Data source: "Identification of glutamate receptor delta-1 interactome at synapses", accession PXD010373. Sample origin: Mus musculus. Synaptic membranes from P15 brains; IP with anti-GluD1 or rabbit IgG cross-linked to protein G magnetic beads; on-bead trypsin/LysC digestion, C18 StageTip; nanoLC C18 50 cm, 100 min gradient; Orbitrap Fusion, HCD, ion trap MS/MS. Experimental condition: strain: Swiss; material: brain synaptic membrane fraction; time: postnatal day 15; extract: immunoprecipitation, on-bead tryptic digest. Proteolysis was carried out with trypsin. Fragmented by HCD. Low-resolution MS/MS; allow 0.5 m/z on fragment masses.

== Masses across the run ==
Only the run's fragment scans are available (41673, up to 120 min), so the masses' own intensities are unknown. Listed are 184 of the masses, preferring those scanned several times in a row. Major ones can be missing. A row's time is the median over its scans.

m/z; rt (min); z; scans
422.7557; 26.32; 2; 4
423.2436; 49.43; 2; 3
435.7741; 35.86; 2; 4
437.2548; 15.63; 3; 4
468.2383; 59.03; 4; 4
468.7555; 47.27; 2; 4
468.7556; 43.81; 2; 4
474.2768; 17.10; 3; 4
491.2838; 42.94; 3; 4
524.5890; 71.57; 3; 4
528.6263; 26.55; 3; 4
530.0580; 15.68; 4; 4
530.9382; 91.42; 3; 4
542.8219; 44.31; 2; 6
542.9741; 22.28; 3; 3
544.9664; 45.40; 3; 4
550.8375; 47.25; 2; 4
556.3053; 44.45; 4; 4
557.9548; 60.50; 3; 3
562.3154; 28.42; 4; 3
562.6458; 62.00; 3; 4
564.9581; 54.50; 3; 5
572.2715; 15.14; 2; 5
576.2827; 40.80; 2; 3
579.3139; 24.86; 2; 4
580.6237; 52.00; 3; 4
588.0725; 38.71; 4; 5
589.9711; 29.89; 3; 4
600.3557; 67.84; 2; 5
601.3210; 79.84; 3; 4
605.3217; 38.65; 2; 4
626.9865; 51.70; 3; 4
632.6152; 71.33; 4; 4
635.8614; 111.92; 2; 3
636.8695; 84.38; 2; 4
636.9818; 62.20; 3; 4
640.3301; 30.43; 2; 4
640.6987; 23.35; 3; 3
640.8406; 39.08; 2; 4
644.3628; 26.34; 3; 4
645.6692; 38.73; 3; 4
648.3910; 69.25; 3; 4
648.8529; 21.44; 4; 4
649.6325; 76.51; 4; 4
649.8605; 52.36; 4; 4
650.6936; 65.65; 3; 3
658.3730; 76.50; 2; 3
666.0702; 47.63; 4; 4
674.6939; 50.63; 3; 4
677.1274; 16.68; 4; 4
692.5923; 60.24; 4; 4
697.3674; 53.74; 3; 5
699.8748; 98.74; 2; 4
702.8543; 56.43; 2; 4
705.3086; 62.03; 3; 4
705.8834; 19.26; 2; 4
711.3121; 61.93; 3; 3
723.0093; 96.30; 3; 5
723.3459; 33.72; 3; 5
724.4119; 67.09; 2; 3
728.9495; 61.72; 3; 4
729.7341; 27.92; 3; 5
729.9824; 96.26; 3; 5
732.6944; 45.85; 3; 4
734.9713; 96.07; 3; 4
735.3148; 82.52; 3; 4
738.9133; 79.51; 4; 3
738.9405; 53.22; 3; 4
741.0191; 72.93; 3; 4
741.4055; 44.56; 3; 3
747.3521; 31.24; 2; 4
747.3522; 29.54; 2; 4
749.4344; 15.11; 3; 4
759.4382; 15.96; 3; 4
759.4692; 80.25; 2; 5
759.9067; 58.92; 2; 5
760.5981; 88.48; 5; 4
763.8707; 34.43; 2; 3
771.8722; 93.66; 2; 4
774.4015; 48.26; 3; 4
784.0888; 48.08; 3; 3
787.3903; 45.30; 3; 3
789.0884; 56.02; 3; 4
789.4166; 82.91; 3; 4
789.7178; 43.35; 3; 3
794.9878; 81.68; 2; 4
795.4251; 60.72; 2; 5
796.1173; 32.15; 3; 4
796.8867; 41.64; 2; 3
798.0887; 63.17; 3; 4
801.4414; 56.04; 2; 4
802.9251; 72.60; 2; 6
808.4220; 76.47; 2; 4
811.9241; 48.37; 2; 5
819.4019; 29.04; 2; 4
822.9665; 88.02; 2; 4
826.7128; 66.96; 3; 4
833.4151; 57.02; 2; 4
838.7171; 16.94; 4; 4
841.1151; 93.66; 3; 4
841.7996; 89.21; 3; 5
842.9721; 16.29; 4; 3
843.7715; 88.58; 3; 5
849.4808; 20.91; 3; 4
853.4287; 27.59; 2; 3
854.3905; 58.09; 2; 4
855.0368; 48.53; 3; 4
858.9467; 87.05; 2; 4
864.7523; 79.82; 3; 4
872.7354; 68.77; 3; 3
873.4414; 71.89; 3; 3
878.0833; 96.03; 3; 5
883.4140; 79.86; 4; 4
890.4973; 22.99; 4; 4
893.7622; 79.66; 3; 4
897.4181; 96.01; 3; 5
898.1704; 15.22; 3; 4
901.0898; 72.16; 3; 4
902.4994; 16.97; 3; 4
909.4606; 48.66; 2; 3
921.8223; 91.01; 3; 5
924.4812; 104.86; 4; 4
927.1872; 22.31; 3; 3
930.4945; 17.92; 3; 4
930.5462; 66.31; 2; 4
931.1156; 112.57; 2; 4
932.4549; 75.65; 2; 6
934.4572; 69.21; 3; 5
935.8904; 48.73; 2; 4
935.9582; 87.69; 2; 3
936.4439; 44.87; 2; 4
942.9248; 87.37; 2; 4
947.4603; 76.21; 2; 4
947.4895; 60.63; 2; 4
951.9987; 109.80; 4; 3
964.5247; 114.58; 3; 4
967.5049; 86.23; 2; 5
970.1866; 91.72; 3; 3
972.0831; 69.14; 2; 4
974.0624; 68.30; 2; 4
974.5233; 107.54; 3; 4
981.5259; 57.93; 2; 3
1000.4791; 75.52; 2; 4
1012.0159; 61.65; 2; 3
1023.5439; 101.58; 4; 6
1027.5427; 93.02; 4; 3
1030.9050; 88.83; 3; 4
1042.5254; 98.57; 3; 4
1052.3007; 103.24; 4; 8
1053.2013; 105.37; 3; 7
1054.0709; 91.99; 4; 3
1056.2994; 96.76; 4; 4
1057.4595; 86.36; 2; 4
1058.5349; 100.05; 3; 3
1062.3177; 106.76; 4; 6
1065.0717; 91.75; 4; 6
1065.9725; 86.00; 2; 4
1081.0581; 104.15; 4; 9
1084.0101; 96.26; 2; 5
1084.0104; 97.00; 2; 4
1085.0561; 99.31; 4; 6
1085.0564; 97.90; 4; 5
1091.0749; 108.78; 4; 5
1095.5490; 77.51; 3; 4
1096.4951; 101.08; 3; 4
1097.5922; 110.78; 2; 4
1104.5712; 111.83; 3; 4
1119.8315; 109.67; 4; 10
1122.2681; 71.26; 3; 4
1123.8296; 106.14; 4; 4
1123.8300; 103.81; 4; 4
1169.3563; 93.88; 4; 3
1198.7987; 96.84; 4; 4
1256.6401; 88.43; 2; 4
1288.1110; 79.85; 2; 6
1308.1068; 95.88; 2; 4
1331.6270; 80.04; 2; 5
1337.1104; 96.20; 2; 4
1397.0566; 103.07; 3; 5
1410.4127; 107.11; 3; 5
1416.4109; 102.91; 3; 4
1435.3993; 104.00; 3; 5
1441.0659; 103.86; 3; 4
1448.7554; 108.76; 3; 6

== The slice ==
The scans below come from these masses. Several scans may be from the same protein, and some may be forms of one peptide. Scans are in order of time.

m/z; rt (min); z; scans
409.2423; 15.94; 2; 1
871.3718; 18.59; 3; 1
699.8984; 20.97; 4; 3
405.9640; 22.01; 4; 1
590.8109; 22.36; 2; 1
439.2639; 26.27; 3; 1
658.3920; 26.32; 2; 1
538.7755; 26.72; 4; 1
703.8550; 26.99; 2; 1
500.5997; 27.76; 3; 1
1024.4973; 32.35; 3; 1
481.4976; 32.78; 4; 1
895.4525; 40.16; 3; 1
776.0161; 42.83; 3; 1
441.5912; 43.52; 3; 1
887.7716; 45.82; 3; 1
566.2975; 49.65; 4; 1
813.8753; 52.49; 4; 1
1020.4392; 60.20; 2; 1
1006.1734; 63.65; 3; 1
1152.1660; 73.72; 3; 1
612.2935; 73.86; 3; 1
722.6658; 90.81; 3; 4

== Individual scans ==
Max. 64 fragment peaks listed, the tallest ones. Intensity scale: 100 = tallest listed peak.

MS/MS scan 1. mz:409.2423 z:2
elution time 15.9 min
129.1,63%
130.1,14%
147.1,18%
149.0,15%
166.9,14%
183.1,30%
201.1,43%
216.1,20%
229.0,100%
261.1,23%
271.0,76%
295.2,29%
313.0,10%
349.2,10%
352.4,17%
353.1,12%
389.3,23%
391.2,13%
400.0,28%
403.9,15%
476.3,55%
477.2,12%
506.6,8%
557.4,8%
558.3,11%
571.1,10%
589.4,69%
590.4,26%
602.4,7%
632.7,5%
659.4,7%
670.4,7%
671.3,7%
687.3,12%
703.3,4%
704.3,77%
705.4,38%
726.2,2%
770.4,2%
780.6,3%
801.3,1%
Sequences that fit:
1. LDLSKNK (prob. 99%)
From: Leucine-rich repeat-containing protein 59 (Lrrc59, Q922Q8) (or a close relative)
Peak identities:
- 147.1: y1 +K
- 261.1: y2 +N
- 389.3: y3 +K
- 476.3: y4 +S
- 589.4: y5 +L
- 295.2: y5^2+
- 704.3: y6 +D
- 353.1: y6^2+
- 229.0: b2 +LD
- 557.4: b5 +LSK
- 671.3: b6 +N
- 129.1: y1-18
- 687.3: y6-17
- 201.1: a2
- 400.0: parent-18^2+
- 477.2: y4 M+1
- 590.4: y5 M+1
- 705.4: y6 M+1

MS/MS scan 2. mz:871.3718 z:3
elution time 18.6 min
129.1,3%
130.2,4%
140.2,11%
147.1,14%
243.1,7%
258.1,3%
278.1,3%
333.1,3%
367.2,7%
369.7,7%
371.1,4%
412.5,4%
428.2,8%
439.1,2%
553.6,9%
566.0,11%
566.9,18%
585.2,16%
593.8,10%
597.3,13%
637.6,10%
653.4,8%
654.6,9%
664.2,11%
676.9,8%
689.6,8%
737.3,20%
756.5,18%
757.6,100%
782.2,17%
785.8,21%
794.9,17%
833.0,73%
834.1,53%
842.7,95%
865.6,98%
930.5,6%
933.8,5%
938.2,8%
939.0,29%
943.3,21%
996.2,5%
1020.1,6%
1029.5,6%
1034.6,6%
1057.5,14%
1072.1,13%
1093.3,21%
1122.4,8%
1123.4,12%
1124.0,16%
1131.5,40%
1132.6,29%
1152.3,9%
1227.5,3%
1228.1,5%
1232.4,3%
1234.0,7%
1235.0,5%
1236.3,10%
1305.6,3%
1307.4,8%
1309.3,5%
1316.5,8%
Sequences that fit:
1. [+42.0106]-AEQGAGGDGHRGGDGATHSDPASDGYK (prob. 90%)
From: Ensconsin (Map7, O88735)
Peak identities:
- 147.1: y1 +K
- 367.2: y3 +GY
- 737.3: y7
- 1305.6: y13
- 653.4: y13^2+
- 943.3: y19^2+
- 1093.3: y23^2+
- 243.1: b2 +[+42.0106]-AE
- 371.1: b3 +Q
- 428.2: b4 +G
- 1307.4: b14
- 654.6: b14^2+
- 938.2: b20^2+
- 1123.4: b24^2+
- 1152.3: b25^2+ +G
- 129.1: y1-18
- 130.2: y1-17
- 585.2: a7
- 865.6: parent-18^3+

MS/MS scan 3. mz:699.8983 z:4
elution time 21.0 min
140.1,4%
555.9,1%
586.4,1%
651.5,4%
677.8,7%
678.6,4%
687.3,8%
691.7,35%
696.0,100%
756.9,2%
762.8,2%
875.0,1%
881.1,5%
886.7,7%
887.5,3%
Sequences that fit: no confident match

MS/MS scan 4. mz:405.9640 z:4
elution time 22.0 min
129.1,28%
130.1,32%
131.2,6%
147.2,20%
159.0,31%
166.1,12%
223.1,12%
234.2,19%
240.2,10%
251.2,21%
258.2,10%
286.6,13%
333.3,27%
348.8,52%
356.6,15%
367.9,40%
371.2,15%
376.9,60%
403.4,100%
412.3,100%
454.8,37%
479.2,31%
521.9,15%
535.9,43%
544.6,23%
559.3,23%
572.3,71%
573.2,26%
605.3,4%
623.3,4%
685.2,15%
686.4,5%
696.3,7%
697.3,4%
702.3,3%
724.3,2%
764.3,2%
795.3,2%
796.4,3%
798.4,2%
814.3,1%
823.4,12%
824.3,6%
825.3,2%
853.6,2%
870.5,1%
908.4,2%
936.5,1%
Sequences that fit:
1. RANHWSAIIGGSHSK (prob. 99%)
From: Spondin-1 (Spon1, Q8VCC9)
Peak identities:
- 147.2: y1 +K
- 234.2: y2 +S
- 371.2: y3 +H
- 258.2: y5^2+ +GS
- 572.3: y6 +G
- 286.6: y6^2+
- 798.4: y8 +II
- 479.2: b4
- 240.2: b4^2+
- 333.3: b5^2+ +W
- 376.9: b6^2+ +S
- 823.4: b7 +A
- 412.3: b7^2+
- 936.5: b8 +I
- 130.1: y1-17
- 403.4: b7-18^2+
- 129.1: a1 or y1-18
- 685.2: y7 or b13-18^2+
- 159.0: immonium W
- 573.2: y6 M+1
- 824.3: b7 M+1

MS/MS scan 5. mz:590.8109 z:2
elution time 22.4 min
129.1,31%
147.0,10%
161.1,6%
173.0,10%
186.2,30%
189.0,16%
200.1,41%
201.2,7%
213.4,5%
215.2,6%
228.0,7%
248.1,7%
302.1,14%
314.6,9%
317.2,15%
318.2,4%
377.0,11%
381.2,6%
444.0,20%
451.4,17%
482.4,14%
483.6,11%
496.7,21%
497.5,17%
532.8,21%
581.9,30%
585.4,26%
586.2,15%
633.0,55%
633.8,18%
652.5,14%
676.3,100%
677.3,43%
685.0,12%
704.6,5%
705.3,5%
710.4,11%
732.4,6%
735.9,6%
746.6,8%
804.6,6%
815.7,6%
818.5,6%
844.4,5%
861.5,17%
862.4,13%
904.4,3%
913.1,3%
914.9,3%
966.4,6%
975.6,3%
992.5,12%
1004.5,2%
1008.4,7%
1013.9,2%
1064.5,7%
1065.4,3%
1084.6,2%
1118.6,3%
Sequences that fit:
1. STMGKPQRLY (prob. 95%)
From: Large ribosomal subunit protein uL1 (Rpl10a, P53026)
Peak identities:
- 451.4: y3 +RLY
- 676.3: y5 +PQ
- 804.6: y6 +K
- 861.5: y7 +G
- 992.5: y8 +M
- 496.7: y8^2+
- 189.0: b2 +ST
- 377.0: b4 +MG
- 844.4: y7-17
- 975.6: y8-17
- 302.1: b3-18
- 161.1: a2
- 581.9: parent-18^2+
- 677.3: y5 M+1

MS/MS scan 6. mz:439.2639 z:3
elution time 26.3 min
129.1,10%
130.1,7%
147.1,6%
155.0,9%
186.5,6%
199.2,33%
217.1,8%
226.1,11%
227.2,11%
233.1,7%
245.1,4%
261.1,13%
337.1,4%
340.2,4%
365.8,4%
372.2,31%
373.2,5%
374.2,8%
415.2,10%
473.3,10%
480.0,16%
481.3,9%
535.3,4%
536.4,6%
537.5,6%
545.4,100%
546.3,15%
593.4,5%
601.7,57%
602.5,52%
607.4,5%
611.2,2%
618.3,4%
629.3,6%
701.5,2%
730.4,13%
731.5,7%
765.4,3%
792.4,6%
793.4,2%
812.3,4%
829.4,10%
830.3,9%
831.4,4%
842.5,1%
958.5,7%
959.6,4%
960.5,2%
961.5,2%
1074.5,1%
Sequences that fit:
1. ILMEVEKVRAK (prob. 99%)
From: Putative RNA-binding protein Luc7-like 1 (Luc7l, Q9CYI4)
Peak identities:
- 147.1: y1 +K
- 374.2: y3 +RA
- 473.3: y4 +V
- 730.4: y6 +EK
- 365.8: y6^2+
- 829.4: y7 +V
- 415.2: y7^2+
- 958.5: y8 +E
- 480.0: y8^2+
- 545.4: y9^2+ +M
- 601.7: y10^2+ +L
- 129.1: y1-18
- 536.4: y9-18^2+
- 340.2: b3-18
- 199.2: a2
- 731.5: y6 M+1
- 959.6: y8 M+1

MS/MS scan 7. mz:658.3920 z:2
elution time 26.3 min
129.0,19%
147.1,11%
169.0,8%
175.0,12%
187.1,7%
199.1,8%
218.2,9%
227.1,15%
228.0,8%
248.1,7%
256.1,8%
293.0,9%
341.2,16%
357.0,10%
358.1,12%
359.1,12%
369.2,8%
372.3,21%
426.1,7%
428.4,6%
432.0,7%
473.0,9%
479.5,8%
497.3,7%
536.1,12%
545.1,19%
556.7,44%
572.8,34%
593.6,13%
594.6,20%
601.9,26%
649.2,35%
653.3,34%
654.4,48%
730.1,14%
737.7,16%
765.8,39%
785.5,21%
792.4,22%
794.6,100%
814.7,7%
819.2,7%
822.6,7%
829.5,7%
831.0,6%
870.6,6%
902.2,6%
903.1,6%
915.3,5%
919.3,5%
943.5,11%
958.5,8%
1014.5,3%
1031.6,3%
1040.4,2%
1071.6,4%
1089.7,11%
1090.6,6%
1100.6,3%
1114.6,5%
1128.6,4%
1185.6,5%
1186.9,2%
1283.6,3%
Same neutral mass as scan 6, at another charge and at about the same time. The peaks in common include that scan's y1, y4, y6, y7, y8, y9^2+ and y10^2+.
Sequences that fit:
1. ILMEVEKVRAK (prob. 99%)
From: Putative RNA-binding protein Luc7-like 1 (Luc7l, Q9CYI4)
Peak identities:
- 147.1: y1 +K
- 218.2: y2 +A
- 473.0: y4 +VR
- 730.1: y6 +EK
- 829.5: y7 +V
- 958.5: y8 +E
- 1089.7: y9 +M
- 545.1: y9^2+
- 601.9: y10^2+ +L
- 227.1: b2 +IL
- 358.1: b3 +M
- 129.0: y1-18
- 1071.6: y9-18
- 1185.6: y10-17
- 199.1: a2
- 649.2: parent-18^2+
- 1090.6: y9 M+1

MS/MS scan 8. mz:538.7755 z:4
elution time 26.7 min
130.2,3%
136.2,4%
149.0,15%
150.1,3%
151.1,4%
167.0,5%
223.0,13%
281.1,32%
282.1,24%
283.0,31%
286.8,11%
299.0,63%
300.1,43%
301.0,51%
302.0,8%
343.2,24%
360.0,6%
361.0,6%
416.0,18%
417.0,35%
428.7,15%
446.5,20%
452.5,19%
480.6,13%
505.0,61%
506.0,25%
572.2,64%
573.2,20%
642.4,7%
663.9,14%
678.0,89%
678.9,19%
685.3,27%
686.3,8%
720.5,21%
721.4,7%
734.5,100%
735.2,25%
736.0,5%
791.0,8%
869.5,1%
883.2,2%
Against scan 4, the neutral mass is about 531.25 Da heavier. Recurring here: scan 4's y6 and y6^2+. Shifted by that mass, divided by the ion's charge: that scan's b6^2+ to 642.4 (b10^2+ here), b7^2+ to 678.0 (b11^2+ here).
Sequences that fit:
1. DYPRRANHWSAIIGGSHSK (prob. 90%)
From: Spondin-1 (Spon1, Q8VCC9)
Peak identities:
- 572.2: y6
- 286.8: y6^2+
- 685.3: y7 +I
- 343.2: y7^2+
- 869.5: y9 +AI
- 642.4: b10^2+
- 678.0: b11^2+ +A
- 452.5: b11^3+
- 734.5: b12^2+ +I
- 791.0: b13^2+ +I
- 130.2: y1-17
- 136.2: immonium Y
- 573.2: y6 M+1
- 686.3: y7 M+1

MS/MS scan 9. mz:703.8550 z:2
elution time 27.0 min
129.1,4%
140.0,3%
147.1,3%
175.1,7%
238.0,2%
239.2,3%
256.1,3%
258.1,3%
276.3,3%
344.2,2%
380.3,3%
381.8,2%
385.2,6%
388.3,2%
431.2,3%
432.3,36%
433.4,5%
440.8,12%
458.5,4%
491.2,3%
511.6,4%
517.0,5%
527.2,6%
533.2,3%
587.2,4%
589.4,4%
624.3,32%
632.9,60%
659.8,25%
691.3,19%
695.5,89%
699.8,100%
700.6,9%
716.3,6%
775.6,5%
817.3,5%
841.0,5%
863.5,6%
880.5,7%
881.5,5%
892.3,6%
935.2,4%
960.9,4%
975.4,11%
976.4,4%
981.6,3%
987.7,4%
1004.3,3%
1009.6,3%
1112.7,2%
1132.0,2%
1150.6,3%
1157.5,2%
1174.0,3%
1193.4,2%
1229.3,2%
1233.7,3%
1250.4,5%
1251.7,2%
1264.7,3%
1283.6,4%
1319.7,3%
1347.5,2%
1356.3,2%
Sequences that fit:
1. AAPSAEFSVDRTR (prob. 99%)
From: Spondin-1 (Spon1, Q8VCC9)
Peak identities:
- 175.1: y1 +R
- 276.3: y2 +T
- 432.3: y3 +R
- 880.5: y7
- 440.8: y7^2+
- 1009.6: y8 +E
- 1264.7: y11 +PSA
- 632.9: y11^2+
- 527.2: b6
- 975.4: b10
- 258.1: y2-18
- 716.3: y6-17
- 863.5: y7-17
- 1150.6: y10-17
- 380.3: b5-18
- 659.8: y12-18^2+ or y12-17^2+
- 433.4: y3 M+1
- 881.5: y7 M+1
- 976.4: b10 M+1

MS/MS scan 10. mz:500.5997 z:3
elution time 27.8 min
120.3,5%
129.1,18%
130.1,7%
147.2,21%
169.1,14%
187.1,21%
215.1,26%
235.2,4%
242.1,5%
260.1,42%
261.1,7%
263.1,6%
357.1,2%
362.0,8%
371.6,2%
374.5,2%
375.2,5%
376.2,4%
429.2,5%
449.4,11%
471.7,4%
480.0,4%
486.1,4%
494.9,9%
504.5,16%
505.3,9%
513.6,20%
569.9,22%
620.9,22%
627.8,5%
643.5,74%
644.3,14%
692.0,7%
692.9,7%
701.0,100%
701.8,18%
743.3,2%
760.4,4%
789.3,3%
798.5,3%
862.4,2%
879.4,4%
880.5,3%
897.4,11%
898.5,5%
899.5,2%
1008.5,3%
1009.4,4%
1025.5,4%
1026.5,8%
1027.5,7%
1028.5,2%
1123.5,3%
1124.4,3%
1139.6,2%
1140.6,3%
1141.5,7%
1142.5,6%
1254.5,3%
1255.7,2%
Sequences that fit:
1. VDFLQHQEKDIK (prob. 98%)
From: RNA-binding protein 26 (Rbm26, Q6NZN0)
Peak identities:
- 147.2: y1 +K
- 260.1: y2 +I
- 375.2: y3 +D
- 760.4: y6 +QEK
- 897.4: y7 +H
- 449.4: y7^2+
- 1025.5: y8 +Q
- 513.6: y8^2+
- 569.9: y9^2+ +L
- 643.5: y10^2+ +F
- 701.0: y11^2+ +D
- 215.1: b2 +VD
- 362.0: b3 +F
- 620.9: b10^2+
- 129.1: y1-18
- 242.1: y2-18
- 357.1: y3-18
- 743.3: y6-17
- 879.4: y7-18
- 1008.5: y8-17
- 504.5: y8-18^2+
- 187.1: a2
- 494.9: parent-18^3+
- 898.5: y7 M+1

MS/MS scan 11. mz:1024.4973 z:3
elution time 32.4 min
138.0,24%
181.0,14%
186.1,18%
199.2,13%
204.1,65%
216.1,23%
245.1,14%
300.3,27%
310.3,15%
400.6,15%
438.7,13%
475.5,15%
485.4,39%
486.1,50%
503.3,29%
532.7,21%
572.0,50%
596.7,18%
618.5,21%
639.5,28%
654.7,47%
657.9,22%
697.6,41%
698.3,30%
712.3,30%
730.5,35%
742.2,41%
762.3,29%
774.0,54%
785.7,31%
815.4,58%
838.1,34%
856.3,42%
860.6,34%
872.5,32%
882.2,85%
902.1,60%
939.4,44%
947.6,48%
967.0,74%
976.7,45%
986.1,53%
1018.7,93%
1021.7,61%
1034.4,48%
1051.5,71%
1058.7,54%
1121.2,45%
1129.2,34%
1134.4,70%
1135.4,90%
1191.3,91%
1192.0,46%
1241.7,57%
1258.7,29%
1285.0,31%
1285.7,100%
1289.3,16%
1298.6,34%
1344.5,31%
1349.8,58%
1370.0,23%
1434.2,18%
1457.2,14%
Sequences that fit:
1. SASQESTLSDDSTPPSSSPKIPGGPRQETK (prob. 90%)
From: Sterile alpha motif domain-containing protein 14 (Samd14, Q8K070)
Peak identities:
- 815.4: y7
- 872.5: y8 +G
- 698.3: y13^2+
- 882.2: y17^2+
- 1134.4: y22^2+
- 1191.3: y23^2+ +L
- 1241.7: y24^2+ +T
- 1285.0: y25^2+ +S
- 1349.8: y26^2+ +E
- 1457.2: y28^2+ +SQ
- 503.3: b5
- 1129.2: b23^2+
- 1018.7: parent-18^3+

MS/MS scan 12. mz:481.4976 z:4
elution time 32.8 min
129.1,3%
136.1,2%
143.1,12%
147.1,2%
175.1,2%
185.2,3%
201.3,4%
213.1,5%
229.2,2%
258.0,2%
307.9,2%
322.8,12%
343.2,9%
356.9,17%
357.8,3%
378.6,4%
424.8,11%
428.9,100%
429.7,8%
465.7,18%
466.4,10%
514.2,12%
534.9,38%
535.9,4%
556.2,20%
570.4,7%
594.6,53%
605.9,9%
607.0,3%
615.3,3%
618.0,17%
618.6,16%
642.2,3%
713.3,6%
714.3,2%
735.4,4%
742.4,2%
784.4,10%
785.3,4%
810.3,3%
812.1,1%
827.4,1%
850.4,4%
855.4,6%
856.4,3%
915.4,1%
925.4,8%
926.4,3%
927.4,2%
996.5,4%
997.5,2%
Sequences that fit:
1. AADERGLAAPDPDLERAR (prob. 99%)
From: Testis-specific Y-encoded-like protein 5 (Tspyl5, Q69ZB3)
Peak identities:
- 175.1: y1 +R
- 322.8: y5^2+
- 534.9: y9^2+
- 570.4: y10^2+ +A
- 605.9: y11^2+ +A
- 556.2: y15^3+
- 594.6: y16^3+ +D
- 618.0: y17^3+ +A
- 143.1: b2 +AA
- 258.0: b3 +D
- 713.3: b7
- 784.4: b8 +A
- 855.4: b9 +A
- 514.2: y4-17
- 356.9: y9^3+ or b7^2+
- 714.3: b7 M+1
- 785.3: b8 M+1

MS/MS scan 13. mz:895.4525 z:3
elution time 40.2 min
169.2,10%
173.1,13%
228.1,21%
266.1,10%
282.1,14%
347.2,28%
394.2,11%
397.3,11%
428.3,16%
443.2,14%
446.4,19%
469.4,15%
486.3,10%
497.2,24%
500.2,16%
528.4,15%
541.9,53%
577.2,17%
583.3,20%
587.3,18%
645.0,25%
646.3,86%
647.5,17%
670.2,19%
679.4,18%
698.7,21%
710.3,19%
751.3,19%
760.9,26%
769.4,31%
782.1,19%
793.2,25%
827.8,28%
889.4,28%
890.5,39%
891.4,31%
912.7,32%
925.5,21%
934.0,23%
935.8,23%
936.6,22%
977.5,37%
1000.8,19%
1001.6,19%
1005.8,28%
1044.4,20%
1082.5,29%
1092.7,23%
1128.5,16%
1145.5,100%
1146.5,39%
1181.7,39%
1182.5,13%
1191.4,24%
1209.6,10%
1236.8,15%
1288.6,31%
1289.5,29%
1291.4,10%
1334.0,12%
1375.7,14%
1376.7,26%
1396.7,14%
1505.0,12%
Sequences that fit:
1. AIQRQQTQQVQSPVDSATMSPVER (prob. 99%)
From: RAS protein activator like 2 (Rasal2, E9PW37)
Peak identities:
- 500.2: y4
- 587.3: y5 +S
- 890.5: y8 +ATM
- 977.5: y9 +S
- 1288.6: y12 +PVD
- 645.0: y12^2+
- 1375.7: y13 +S
- 1044.4: y19^2+
- 1082.5: b9
- 541.9: b9^2+
- 1181.7: b10 +V
- 1396.7: b12 +QS
- 1191.4: b22^2+
- 679.4: y13-18^2+
- 1182.5: b10 M+1
- 1289.5: y12 M+1

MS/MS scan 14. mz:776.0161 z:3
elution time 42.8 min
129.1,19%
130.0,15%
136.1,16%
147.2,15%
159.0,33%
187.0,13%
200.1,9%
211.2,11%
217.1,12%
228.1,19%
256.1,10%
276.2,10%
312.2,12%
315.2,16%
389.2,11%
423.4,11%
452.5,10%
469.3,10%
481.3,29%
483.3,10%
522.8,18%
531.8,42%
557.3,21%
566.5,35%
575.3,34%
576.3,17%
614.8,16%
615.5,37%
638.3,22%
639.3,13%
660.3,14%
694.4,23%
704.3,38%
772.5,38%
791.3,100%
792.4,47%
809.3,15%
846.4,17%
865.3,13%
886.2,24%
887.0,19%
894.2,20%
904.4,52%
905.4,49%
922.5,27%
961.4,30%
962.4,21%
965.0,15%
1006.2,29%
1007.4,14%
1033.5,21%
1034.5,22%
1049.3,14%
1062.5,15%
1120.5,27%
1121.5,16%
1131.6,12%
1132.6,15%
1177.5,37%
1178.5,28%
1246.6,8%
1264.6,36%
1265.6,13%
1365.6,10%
Sequences that fit:
1. TGKDSGNWDTSGSELSEGELEK (prob. 99%)
From: Pre-mRNA-processing factor 40 homolog A (Prpf40a, Q9R1C7)
Peak identities:
- 147.2: y1 +K
- 276.2: y2 +E
- 389.2: y3 +L
- 575.3: y5 +GE
- 704.3: y6 +E
- 791.3: y7 +S
- 904.4: y8 +L
- 1033.5: y9 +E
- 1120.5: y10 +S
- 1177.5: y11 +G
- 1264.6: y12 +S
- 1365.6: y13 +T
- 660.3: b7
- 846.4: b8 +W
- 961.4: b9 +D
- 481.3: b9^2+
- 1062.5: b10 +T
- 531.8: b10^2+
- 129.1: y1-18
- 557.3: y5-18
- 1246.6: y12-18
- 566.5: b11-18^2+
- 638.3: b13-18^2+
- 1034.5: a10
- 576.3: y5 M+1
- 792.4: y7 M+1
- 962.4: b9 M+1
- 1121.5: y10 M+1
- 1178.5: y11 M+1
- 1265.6: y12 M+1

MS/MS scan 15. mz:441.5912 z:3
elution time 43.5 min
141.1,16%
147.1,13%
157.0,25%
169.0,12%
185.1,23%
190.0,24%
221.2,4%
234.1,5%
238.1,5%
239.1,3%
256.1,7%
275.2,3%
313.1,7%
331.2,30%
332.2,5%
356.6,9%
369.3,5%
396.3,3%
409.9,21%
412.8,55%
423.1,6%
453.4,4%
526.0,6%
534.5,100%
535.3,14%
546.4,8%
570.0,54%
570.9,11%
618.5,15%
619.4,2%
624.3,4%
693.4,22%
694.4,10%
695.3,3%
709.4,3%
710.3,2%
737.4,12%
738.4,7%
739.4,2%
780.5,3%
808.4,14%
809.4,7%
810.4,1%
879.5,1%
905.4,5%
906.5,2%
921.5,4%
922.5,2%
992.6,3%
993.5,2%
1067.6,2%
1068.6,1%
Sequences that fit:
1. SPAPARLWLPSK (prob. 98%)
From: Ensconsin (Map7, O88735)
Peak identities:
- 147.1: y1 +K
- 234.1: y2 +S
- 331.2: y3 +P
- 1067.6: y9
- 534.5: y9^2+
- 356.6: y9^3+
- 570.0: y10^2+ +A
- 618.5: y11^2+ +P
- 412.8: y11^3+
- 185.1: b2 +SP
- 256.1: b3 +A
- 693.4: b7
- 879.5: b8 +W
- 992.6: b9 +L
- 313.1: y3-18
- 238.1: b3-18
- 157.0: a2
- 694.4: b7 M+1
- 993.5: b9 M+1
- 1068.6: y9 M+1

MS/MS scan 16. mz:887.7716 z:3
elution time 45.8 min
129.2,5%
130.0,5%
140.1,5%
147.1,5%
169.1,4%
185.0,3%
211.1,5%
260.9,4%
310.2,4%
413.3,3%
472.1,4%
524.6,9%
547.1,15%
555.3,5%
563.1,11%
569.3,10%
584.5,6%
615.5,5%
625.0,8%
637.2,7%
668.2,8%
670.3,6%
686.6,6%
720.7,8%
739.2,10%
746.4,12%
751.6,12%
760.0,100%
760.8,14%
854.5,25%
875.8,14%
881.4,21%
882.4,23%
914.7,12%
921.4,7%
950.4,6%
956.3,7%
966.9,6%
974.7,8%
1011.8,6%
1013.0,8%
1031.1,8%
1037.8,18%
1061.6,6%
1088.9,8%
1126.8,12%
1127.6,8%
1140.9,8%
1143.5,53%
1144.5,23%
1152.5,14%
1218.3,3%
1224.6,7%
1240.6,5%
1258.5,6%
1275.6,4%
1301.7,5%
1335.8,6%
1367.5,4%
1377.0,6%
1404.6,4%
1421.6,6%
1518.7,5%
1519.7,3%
Sequences that fit:
1. DSRLPVSVDSSPPTAGSSSTTASNVNK (prob. 90%)
From: Girdin (Ccdc88a, Q5SNZ0)
Peak identities:
- 147.1: y1 +K
- 921.4: y9
- 1152.5: y12 +GSS
- 1421.6: y15 +PTA
- 1518.7: y16 +P
- 760.0: y16^2+
- 569.3: b5
- 668.2: b6 +V
- 854.5: b8 +SV
- 1143.5: b11 +DSS
- 1240.6: b12 +P
- 914.7: b19^2+
- 129.2: y1-18
- 130.0: y1-17
- 1404.6: y15-17
- 185.0: b2-18
- 746.4: b15-18^2+
- 1144.5: b11 M+1
- 1519.7: y16 M+1

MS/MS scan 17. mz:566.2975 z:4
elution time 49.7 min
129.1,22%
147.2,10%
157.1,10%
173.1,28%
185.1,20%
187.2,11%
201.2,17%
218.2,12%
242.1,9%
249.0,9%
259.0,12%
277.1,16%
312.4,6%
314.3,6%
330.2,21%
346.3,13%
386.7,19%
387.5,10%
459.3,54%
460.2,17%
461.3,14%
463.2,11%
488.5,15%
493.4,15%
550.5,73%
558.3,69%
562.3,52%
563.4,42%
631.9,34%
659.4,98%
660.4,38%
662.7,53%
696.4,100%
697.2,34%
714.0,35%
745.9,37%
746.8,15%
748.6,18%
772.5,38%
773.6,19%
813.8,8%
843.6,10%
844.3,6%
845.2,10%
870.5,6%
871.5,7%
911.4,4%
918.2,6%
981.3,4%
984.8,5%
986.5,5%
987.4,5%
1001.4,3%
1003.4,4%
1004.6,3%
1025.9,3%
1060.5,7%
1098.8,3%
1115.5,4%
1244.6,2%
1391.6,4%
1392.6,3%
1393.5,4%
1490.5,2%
Sequences that fit:
1. M[+15.9949]EEEIRQQSDEVLTVIKAK (prob. 99%)
From: Spondin-1 (Spon1, Q8VCC9)
Peak identities:
- 147.2: y1 +K
- 218.2: y2 +A
- 346.3: y3 +K
- 459.3: y4 +I
- 558.3: y5 +V
- 659.4: y6 +T
- 330.2: y6^2+
- 772.5: y7 +L
- 386.7: y7^2+
- 871.5: y8 +V
- 1115.5: y10 +DE
- 662.7: y17^3+
- 277.1: b2 +M[+15.9949]E
- 1060.5: b8
- 631.9: b10^2+ +SD
- 1391.6: b11 +E
- 696.4: b11^2+
- 1490.5: b12 +V
- 745.9: b12^2+
- 129.1: y1-18
- 201.2: y2-17
- 259.0: b2-18
- 1244.6: b10-18
- 249.0: a2
- 460.2: y4 M+1
- 660.4: y6 M+1
- 773.6: y7 M+1
- 1392.6: b11 M+1

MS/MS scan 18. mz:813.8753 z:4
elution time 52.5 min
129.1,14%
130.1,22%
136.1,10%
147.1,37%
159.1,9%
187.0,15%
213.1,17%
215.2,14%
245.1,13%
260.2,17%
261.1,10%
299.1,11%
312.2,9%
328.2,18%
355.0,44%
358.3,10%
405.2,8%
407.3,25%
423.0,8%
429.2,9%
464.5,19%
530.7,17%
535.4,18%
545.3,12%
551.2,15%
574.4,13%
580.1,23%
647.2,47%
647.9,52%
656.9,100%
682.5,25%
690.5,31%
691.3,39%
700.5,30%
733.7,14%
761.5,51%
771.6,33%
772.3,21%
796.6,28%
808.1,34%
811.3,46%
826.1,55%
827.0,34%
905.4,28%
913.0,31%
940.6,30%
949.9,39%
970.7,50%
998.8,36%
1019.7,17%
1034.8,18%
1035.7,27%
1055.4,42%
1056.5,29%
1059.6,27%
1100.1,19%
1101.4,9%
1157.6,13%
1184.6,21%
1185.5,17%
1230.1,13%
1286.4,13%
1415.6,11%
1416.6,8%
Sequences that fit:
1. RYVSGKRPDYAPMESSDEEDEEFQFIK (prob. 99%)
From: Microfibrillar-associated protein 1A (Mfap1a, C0HKD8)
Peak identities:
- 147.1: y1 +K
- 260.2: y2 +I
- 407.3: y3 +F
- 535.4: y4 +Q
- 682.5: y5 +F
- 811.3: y6 +E
- 940.6: y7 +E
- 1055.4: y8 +D
- 1184.6: y9 +E
- 691.3: b6
- 1059.6: b9 +RPD
- 530.7: b9^2+
- 761.5: b13^2+
- 826.1: b14^2+ +E
- 551.2: b14^3+
- 580.1: b15^3+ +S
- 913.0: b16^2+ +S
- 970.7: b17^2+ +D
- 1034.8: b18^2+ +E
- 690.5: b18^3+
- 771.6: b20^3+ +ED
- 1286.4: b22^2+ +EE
- 998.8: b25^3+ +FQF
- 130.1: y1-17
- 129.1: a1 or y1-18
- 647.2: b11^2+ or b17^3+
- 136.1: immonium Y
- 1056.5: y8 M+1
- 1185.5: y9 M+1

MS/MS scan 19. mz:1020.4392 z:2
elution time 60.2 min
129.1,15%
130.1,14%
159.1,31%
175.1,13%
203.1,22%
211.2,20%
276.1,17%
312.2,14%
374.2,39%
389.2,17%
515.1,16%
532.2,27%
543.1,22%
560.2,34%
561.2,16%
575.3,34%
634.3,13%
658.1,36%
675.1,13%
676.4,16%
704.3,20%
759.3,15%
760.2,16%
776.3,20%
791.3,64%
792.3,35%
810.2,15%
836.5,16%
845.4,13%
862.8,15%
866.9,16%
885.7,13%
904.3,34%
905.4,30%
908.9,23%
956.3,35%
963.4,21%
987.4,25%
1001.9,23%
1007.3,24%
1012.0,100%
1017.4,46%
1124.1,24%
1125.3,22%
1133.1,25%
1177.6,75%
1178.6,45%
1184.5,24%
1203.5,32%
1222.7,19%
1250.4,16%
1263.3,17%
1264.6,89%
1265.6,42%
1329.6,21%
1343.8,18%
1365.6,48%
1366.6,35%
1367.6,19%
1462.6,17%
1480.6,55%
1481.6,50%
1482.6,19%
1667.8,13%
Against scan 14, this peptide measures about 286.16 Da lighter. Recurring here: scan 14's y3, y5, y6, y7, y8, y11, y12 and y13. Moved by the same mass: scan 14's b7 to 374.2 (b4 here), b8 to 560.2 (b5 here), b9 to 675.1 (b6 here), b10 to 776.3 (b7 here).
Sequences that fit:
1. DSGNWDTSGSELSEGELEK (prob. 99%)
From: Pre-mRNA-processing factor 40 homolog A (Prpf40a, Q9R1C7)
Peak identities:
- 276.1: y2 +EK
- 389.2: y3 +L
- 575.3: y5 +GE
- 704.3: y6 +E
- 791.3: y7 +S
- 904.3: y8 +L
- 1177.6: y11 +GSE
- 1264.6: y12 +S
- 1365.6: y13 +T
- 1480.6: y14 +D
- 963.4: y18^2+
- 203.1: b2 +DS
- 374.2: b4 +GN
- 560.2: b5 +W
- 675.1: b6 +D
- 776.3: b7 +T
- 1007.3: b10 +SGS
- 129.1: y1-18
- 1462.6: y14-18
- 543.1: b5-17
- 658.1: b6-17
- 759.3: b7-17
- 845.4: b8-18
- 175.1: a2
- 532.2: a5
- 159.1: immonium W
- 561.2: b5 M+1
- 792.3: y7 M+1
- 1178.6: y11 M+1
- 1265.6: y12 M+1
- 1366.6: y13 M+1
- 1481.6: y14 M+1

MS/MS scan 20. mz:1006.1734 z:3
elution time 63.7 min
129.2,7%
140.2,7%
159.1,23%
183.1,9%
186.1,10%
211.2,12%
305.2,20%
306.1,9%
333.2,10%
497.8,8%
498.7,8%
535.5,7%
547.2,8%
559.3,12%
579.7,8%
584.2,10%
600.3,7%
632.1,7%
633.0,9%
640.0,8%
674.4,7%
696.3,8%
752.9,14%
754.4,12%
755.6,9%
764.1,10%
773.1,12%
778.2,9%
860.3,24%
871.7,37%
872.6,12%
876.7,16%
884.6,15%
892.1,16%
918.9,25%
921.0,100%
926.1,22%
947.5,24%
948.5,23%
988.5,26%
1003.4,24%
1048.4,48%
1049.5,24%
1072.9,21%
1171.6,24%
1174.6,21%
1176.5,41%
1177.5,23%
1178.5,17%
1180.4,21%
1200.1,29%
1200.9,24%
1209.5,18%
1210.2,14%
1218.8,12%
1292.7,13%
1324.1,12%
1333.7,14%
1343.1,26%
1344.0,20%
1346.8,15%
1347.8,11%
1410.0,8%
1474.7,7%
Sequences that fit:
1. GAGFPSTPVGKSPMVEQAVQTSSVDNLNAK (prob. 99%)
From: Protein LSM14 homolog B (Lsm14b, Q8CGC4)
Peak identities:
- 559.3: y5
- 674.4: y6 +D
- 860.3: y8 +SV
- 947.5: y9 +S
- 1048.4: y10 +T
- 1176.5: y11 +Q
- 1474.7: y14 +QAV
- 1200.1: y23^2+
- 186.1: b3 +GAG
- 333.2: b4 +F
- 871.7: b18^2+
- 921.0: b19^2+ +V
- 600.3: b7-18
- 1343.1: b27^2+ or y26^2+
- 1049.5: y10 M+1
- 1177.5: y11 M+1

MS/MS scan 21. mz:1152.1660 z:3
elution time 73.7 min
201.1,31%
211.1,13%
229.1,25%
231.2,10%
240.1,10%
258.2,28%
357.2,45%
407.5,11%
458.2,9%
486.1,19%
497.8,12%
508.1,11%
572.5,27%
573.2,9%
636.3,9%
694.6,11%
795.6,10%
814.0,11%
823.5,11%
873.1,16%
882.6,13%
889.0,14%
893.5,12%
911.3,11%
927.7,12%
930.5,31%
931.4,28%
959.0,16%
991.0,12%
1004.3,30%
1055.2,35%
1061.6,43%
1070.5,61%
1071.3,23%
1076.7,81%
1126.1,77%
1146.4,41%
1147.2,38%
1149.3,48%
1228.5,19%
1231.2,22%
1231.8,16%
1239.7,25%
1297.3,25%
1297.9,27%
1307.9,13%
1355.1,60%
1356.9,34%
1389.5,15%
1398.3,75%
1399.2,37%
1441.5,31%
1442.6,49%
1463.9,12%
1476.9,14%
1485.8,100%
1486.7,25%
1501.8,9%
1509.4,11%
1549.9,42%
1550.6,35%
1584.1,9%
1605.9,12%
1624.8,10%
Sequences that fit:
1. VEQESSSDDNLEDFDVEEEDEEALIEQRR (prob. 99%)
From: Serine/threonine-protein kinase PRP4 homolog (Prp4k, Q61136)
Peak identities:
- 508.1: y8^2+
- 572.5: y9^2+ +E
- 694.6: y11^2+ +ED
- 823.5: y13^2+ +EE
- 873.1: y14^2+ +V
- 930.5: y15^2+ +D
- 1004.3: y16^2+ +F
- 1061.6: y17^2+ +D
- 1126.1: y18^2+ +E
- 1239.7: y20^2+ +NL
- 1297.3: y21^2+ +D
- 1355.1: y22^2+ +D
- 1398.3: y23^2+ +S
- 1441.5: y24^2+ +S
- 1549.9: y26^2+ +ES
- 229.1: b2 +VE
- 357.2: b3 +Q
- 486.1: b4 +E
- 573.2: b5 +S
- 211.1: b2-18
- 201.1: a2
- 458.2: a4
- 1146.4: parent-18^3+

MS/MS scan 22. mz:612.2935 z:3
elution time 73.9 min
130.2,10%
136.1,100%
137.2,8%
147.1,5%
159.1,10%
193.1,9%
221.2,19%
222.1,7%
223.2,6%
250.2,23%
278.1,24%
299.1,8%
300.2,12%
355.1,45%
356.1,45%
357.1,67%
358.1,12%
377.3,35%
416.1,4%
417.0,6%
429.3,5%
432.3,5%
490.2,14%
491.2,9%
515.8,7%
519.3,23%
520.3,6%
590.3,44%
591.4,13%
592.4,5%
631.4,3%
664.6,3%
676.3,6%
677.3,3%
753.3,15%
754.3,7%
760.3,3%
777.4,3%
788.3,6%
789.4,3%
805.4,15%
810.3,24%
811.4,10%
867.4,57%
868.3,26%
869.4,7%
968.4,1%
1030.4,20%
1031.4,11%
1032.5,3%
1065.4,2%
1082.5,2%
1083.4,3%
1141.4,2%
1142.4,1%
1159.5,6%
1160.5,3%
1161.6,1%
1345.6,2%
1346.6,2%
Sequences that fit:
1. NYVLWEYGGYASEGVK (prob. 99%)
From: Spondin-1 (Spon1, Q8VCC9)
Peak identities:
- 147.1: y1 +K
- 432.3: y4 +EGV
- 519.3: y5 +S
- 590.3: y6 +A
- 753.3: y7 +Y
- 810.3: y8 +G
- 867.4: y9 +G
- 1030.4: y10 +Y
- 515.8: y10^2+
- 1159.5: y11 +E
- 1345.6: y12 +W
- 278.1: b2 +NY
- 490.2: b4 +VL
- 676.3: b5 +W
- 805.4: b6 +E
- 968.4: b7 +Y
- 1082.5: b9 +GG
- 1141.4: y11-18
- 788.3: b6-17
- 250.2: a2
- 777.4: a6
- 377.3: b3 or y7^2+
- 136.1: immonium Y
- 159.1: immonium W
- 520.3: y5 M+1
- 591.4: y6 M+1
- 677.3: b5 M+1
- 754.3: y7 M+1
- 789.4: b6-17 M+1
- 811.4: y8 M+1
- 868.3: y9 M+1
- 1031.4: y10 M+1
- 1142.4: y11-18 M+1
- 1160.5: y11 M+1
- 1346.6: y12 M+1

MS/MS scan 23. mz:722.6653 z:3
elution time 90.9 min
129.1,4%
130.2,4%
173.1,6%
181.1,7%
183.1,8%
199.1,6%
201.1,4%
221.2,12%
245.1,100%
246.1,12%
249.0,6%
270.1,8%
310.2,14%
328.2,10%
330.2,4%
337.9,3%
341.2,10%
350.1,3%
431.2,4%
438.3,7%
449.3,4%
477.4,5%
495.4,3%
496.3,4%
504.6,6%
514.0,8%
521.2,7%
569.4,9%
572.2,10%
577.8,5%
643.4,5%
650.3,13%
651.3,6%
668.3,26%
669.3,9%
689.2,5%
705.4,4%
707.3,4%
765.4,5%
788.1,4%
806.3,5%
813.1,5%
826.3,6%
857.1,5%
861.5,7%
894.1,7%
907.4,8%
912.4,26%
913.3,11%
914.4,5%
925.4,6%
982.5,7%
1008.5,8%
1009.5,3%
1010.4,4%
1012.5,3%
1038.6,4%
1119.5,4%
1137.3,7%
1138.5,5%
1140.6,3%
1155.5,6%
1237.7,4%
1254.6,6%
Sequences that fit: unidentified

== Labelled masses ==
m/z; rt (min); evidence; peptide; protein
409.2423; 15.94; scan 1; LDLSKNK; Lrrc59 (or a close relative)
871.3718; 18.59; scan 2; [+42.0106]-AEQGAGGDGHRGGDGATHSDPASDGYK; Map7
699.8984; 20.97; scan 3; unknown; -
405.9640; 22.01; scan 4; RANHWSAIIGGSHSK; Spon1
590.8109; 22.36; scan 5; STMGKPQRLY; Rpl10a
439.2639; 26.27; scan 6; ILMEVEKVRAK; Luc7l
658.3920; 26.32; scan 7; ILMEVEKVRAK; Luc7l
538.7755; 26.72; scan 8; DYPRRANHWSAIIGGSHSK; Spon1
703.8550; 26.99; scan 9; AAPSAEFSVDRTR; Spon1
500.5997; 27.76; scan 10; VDFLQHQEKDIK; Rbm26
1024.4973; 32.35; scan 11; SASQESTLSDDSTPPSSSPKIPGGPRQETK; Samd14
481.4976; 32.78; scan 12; AADERGLAAPDPDLERAR; Tspyl5
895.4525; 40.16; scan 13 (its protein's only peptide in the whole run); AIQRQQTQQVQSPVDSATMSPVER; Rasal2 (rests on one peptide)
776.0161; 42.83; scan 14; TGKDSGNWDTSGSELSEGELEK; Prpf40a
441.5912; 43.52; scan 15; SPAPARLWLPSK; Map7
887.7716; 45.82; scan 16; DSRLPVSVDSSPPTAGSSSTTASNVNK; Ccdc88a
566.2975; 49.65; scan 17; M[+15.9949]EEEIRQQSDEVLTVIKAK; Spon1
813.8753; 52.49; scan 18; RYVSGKRPDYAPMESSDEEDEEFQFIK; Mfap1a
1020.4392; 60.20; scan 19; DSGNWDTSGSELSEGELEK; Prpf40a
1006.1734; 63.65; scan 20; GAGFPSTPVGKSPMVEQAVQTSSVDNLNAK; Lsm14b
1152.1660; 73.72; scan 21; VEQESSSDDNLEDFDVEEEDEEALIEQRR; Prp4k
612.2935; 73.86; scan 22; NYVLWEYGGYASEGVK; Spon1
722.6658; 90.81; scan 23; unknown; -

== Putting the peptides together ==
- Scans 2 and 15: 2 peptides of Ensconsin (Map7, O88735). These scans cover residues 2-28 and 324-335 of its 730 residues.
- Scans 4, 8, 9, 17 and 22: 5 peptides of Spondin-1 (Spon1, Q8VCC9). These scans cover residues 223-257, 268-286 and 299-311 of its 807 residues.
- Scans 14 and 19: 2 peptides of Pre-mRNA-processing factor 40 homolog A (Prpf40a, Q9R1C7). These scans cover residues 919-940 of its 953 residues.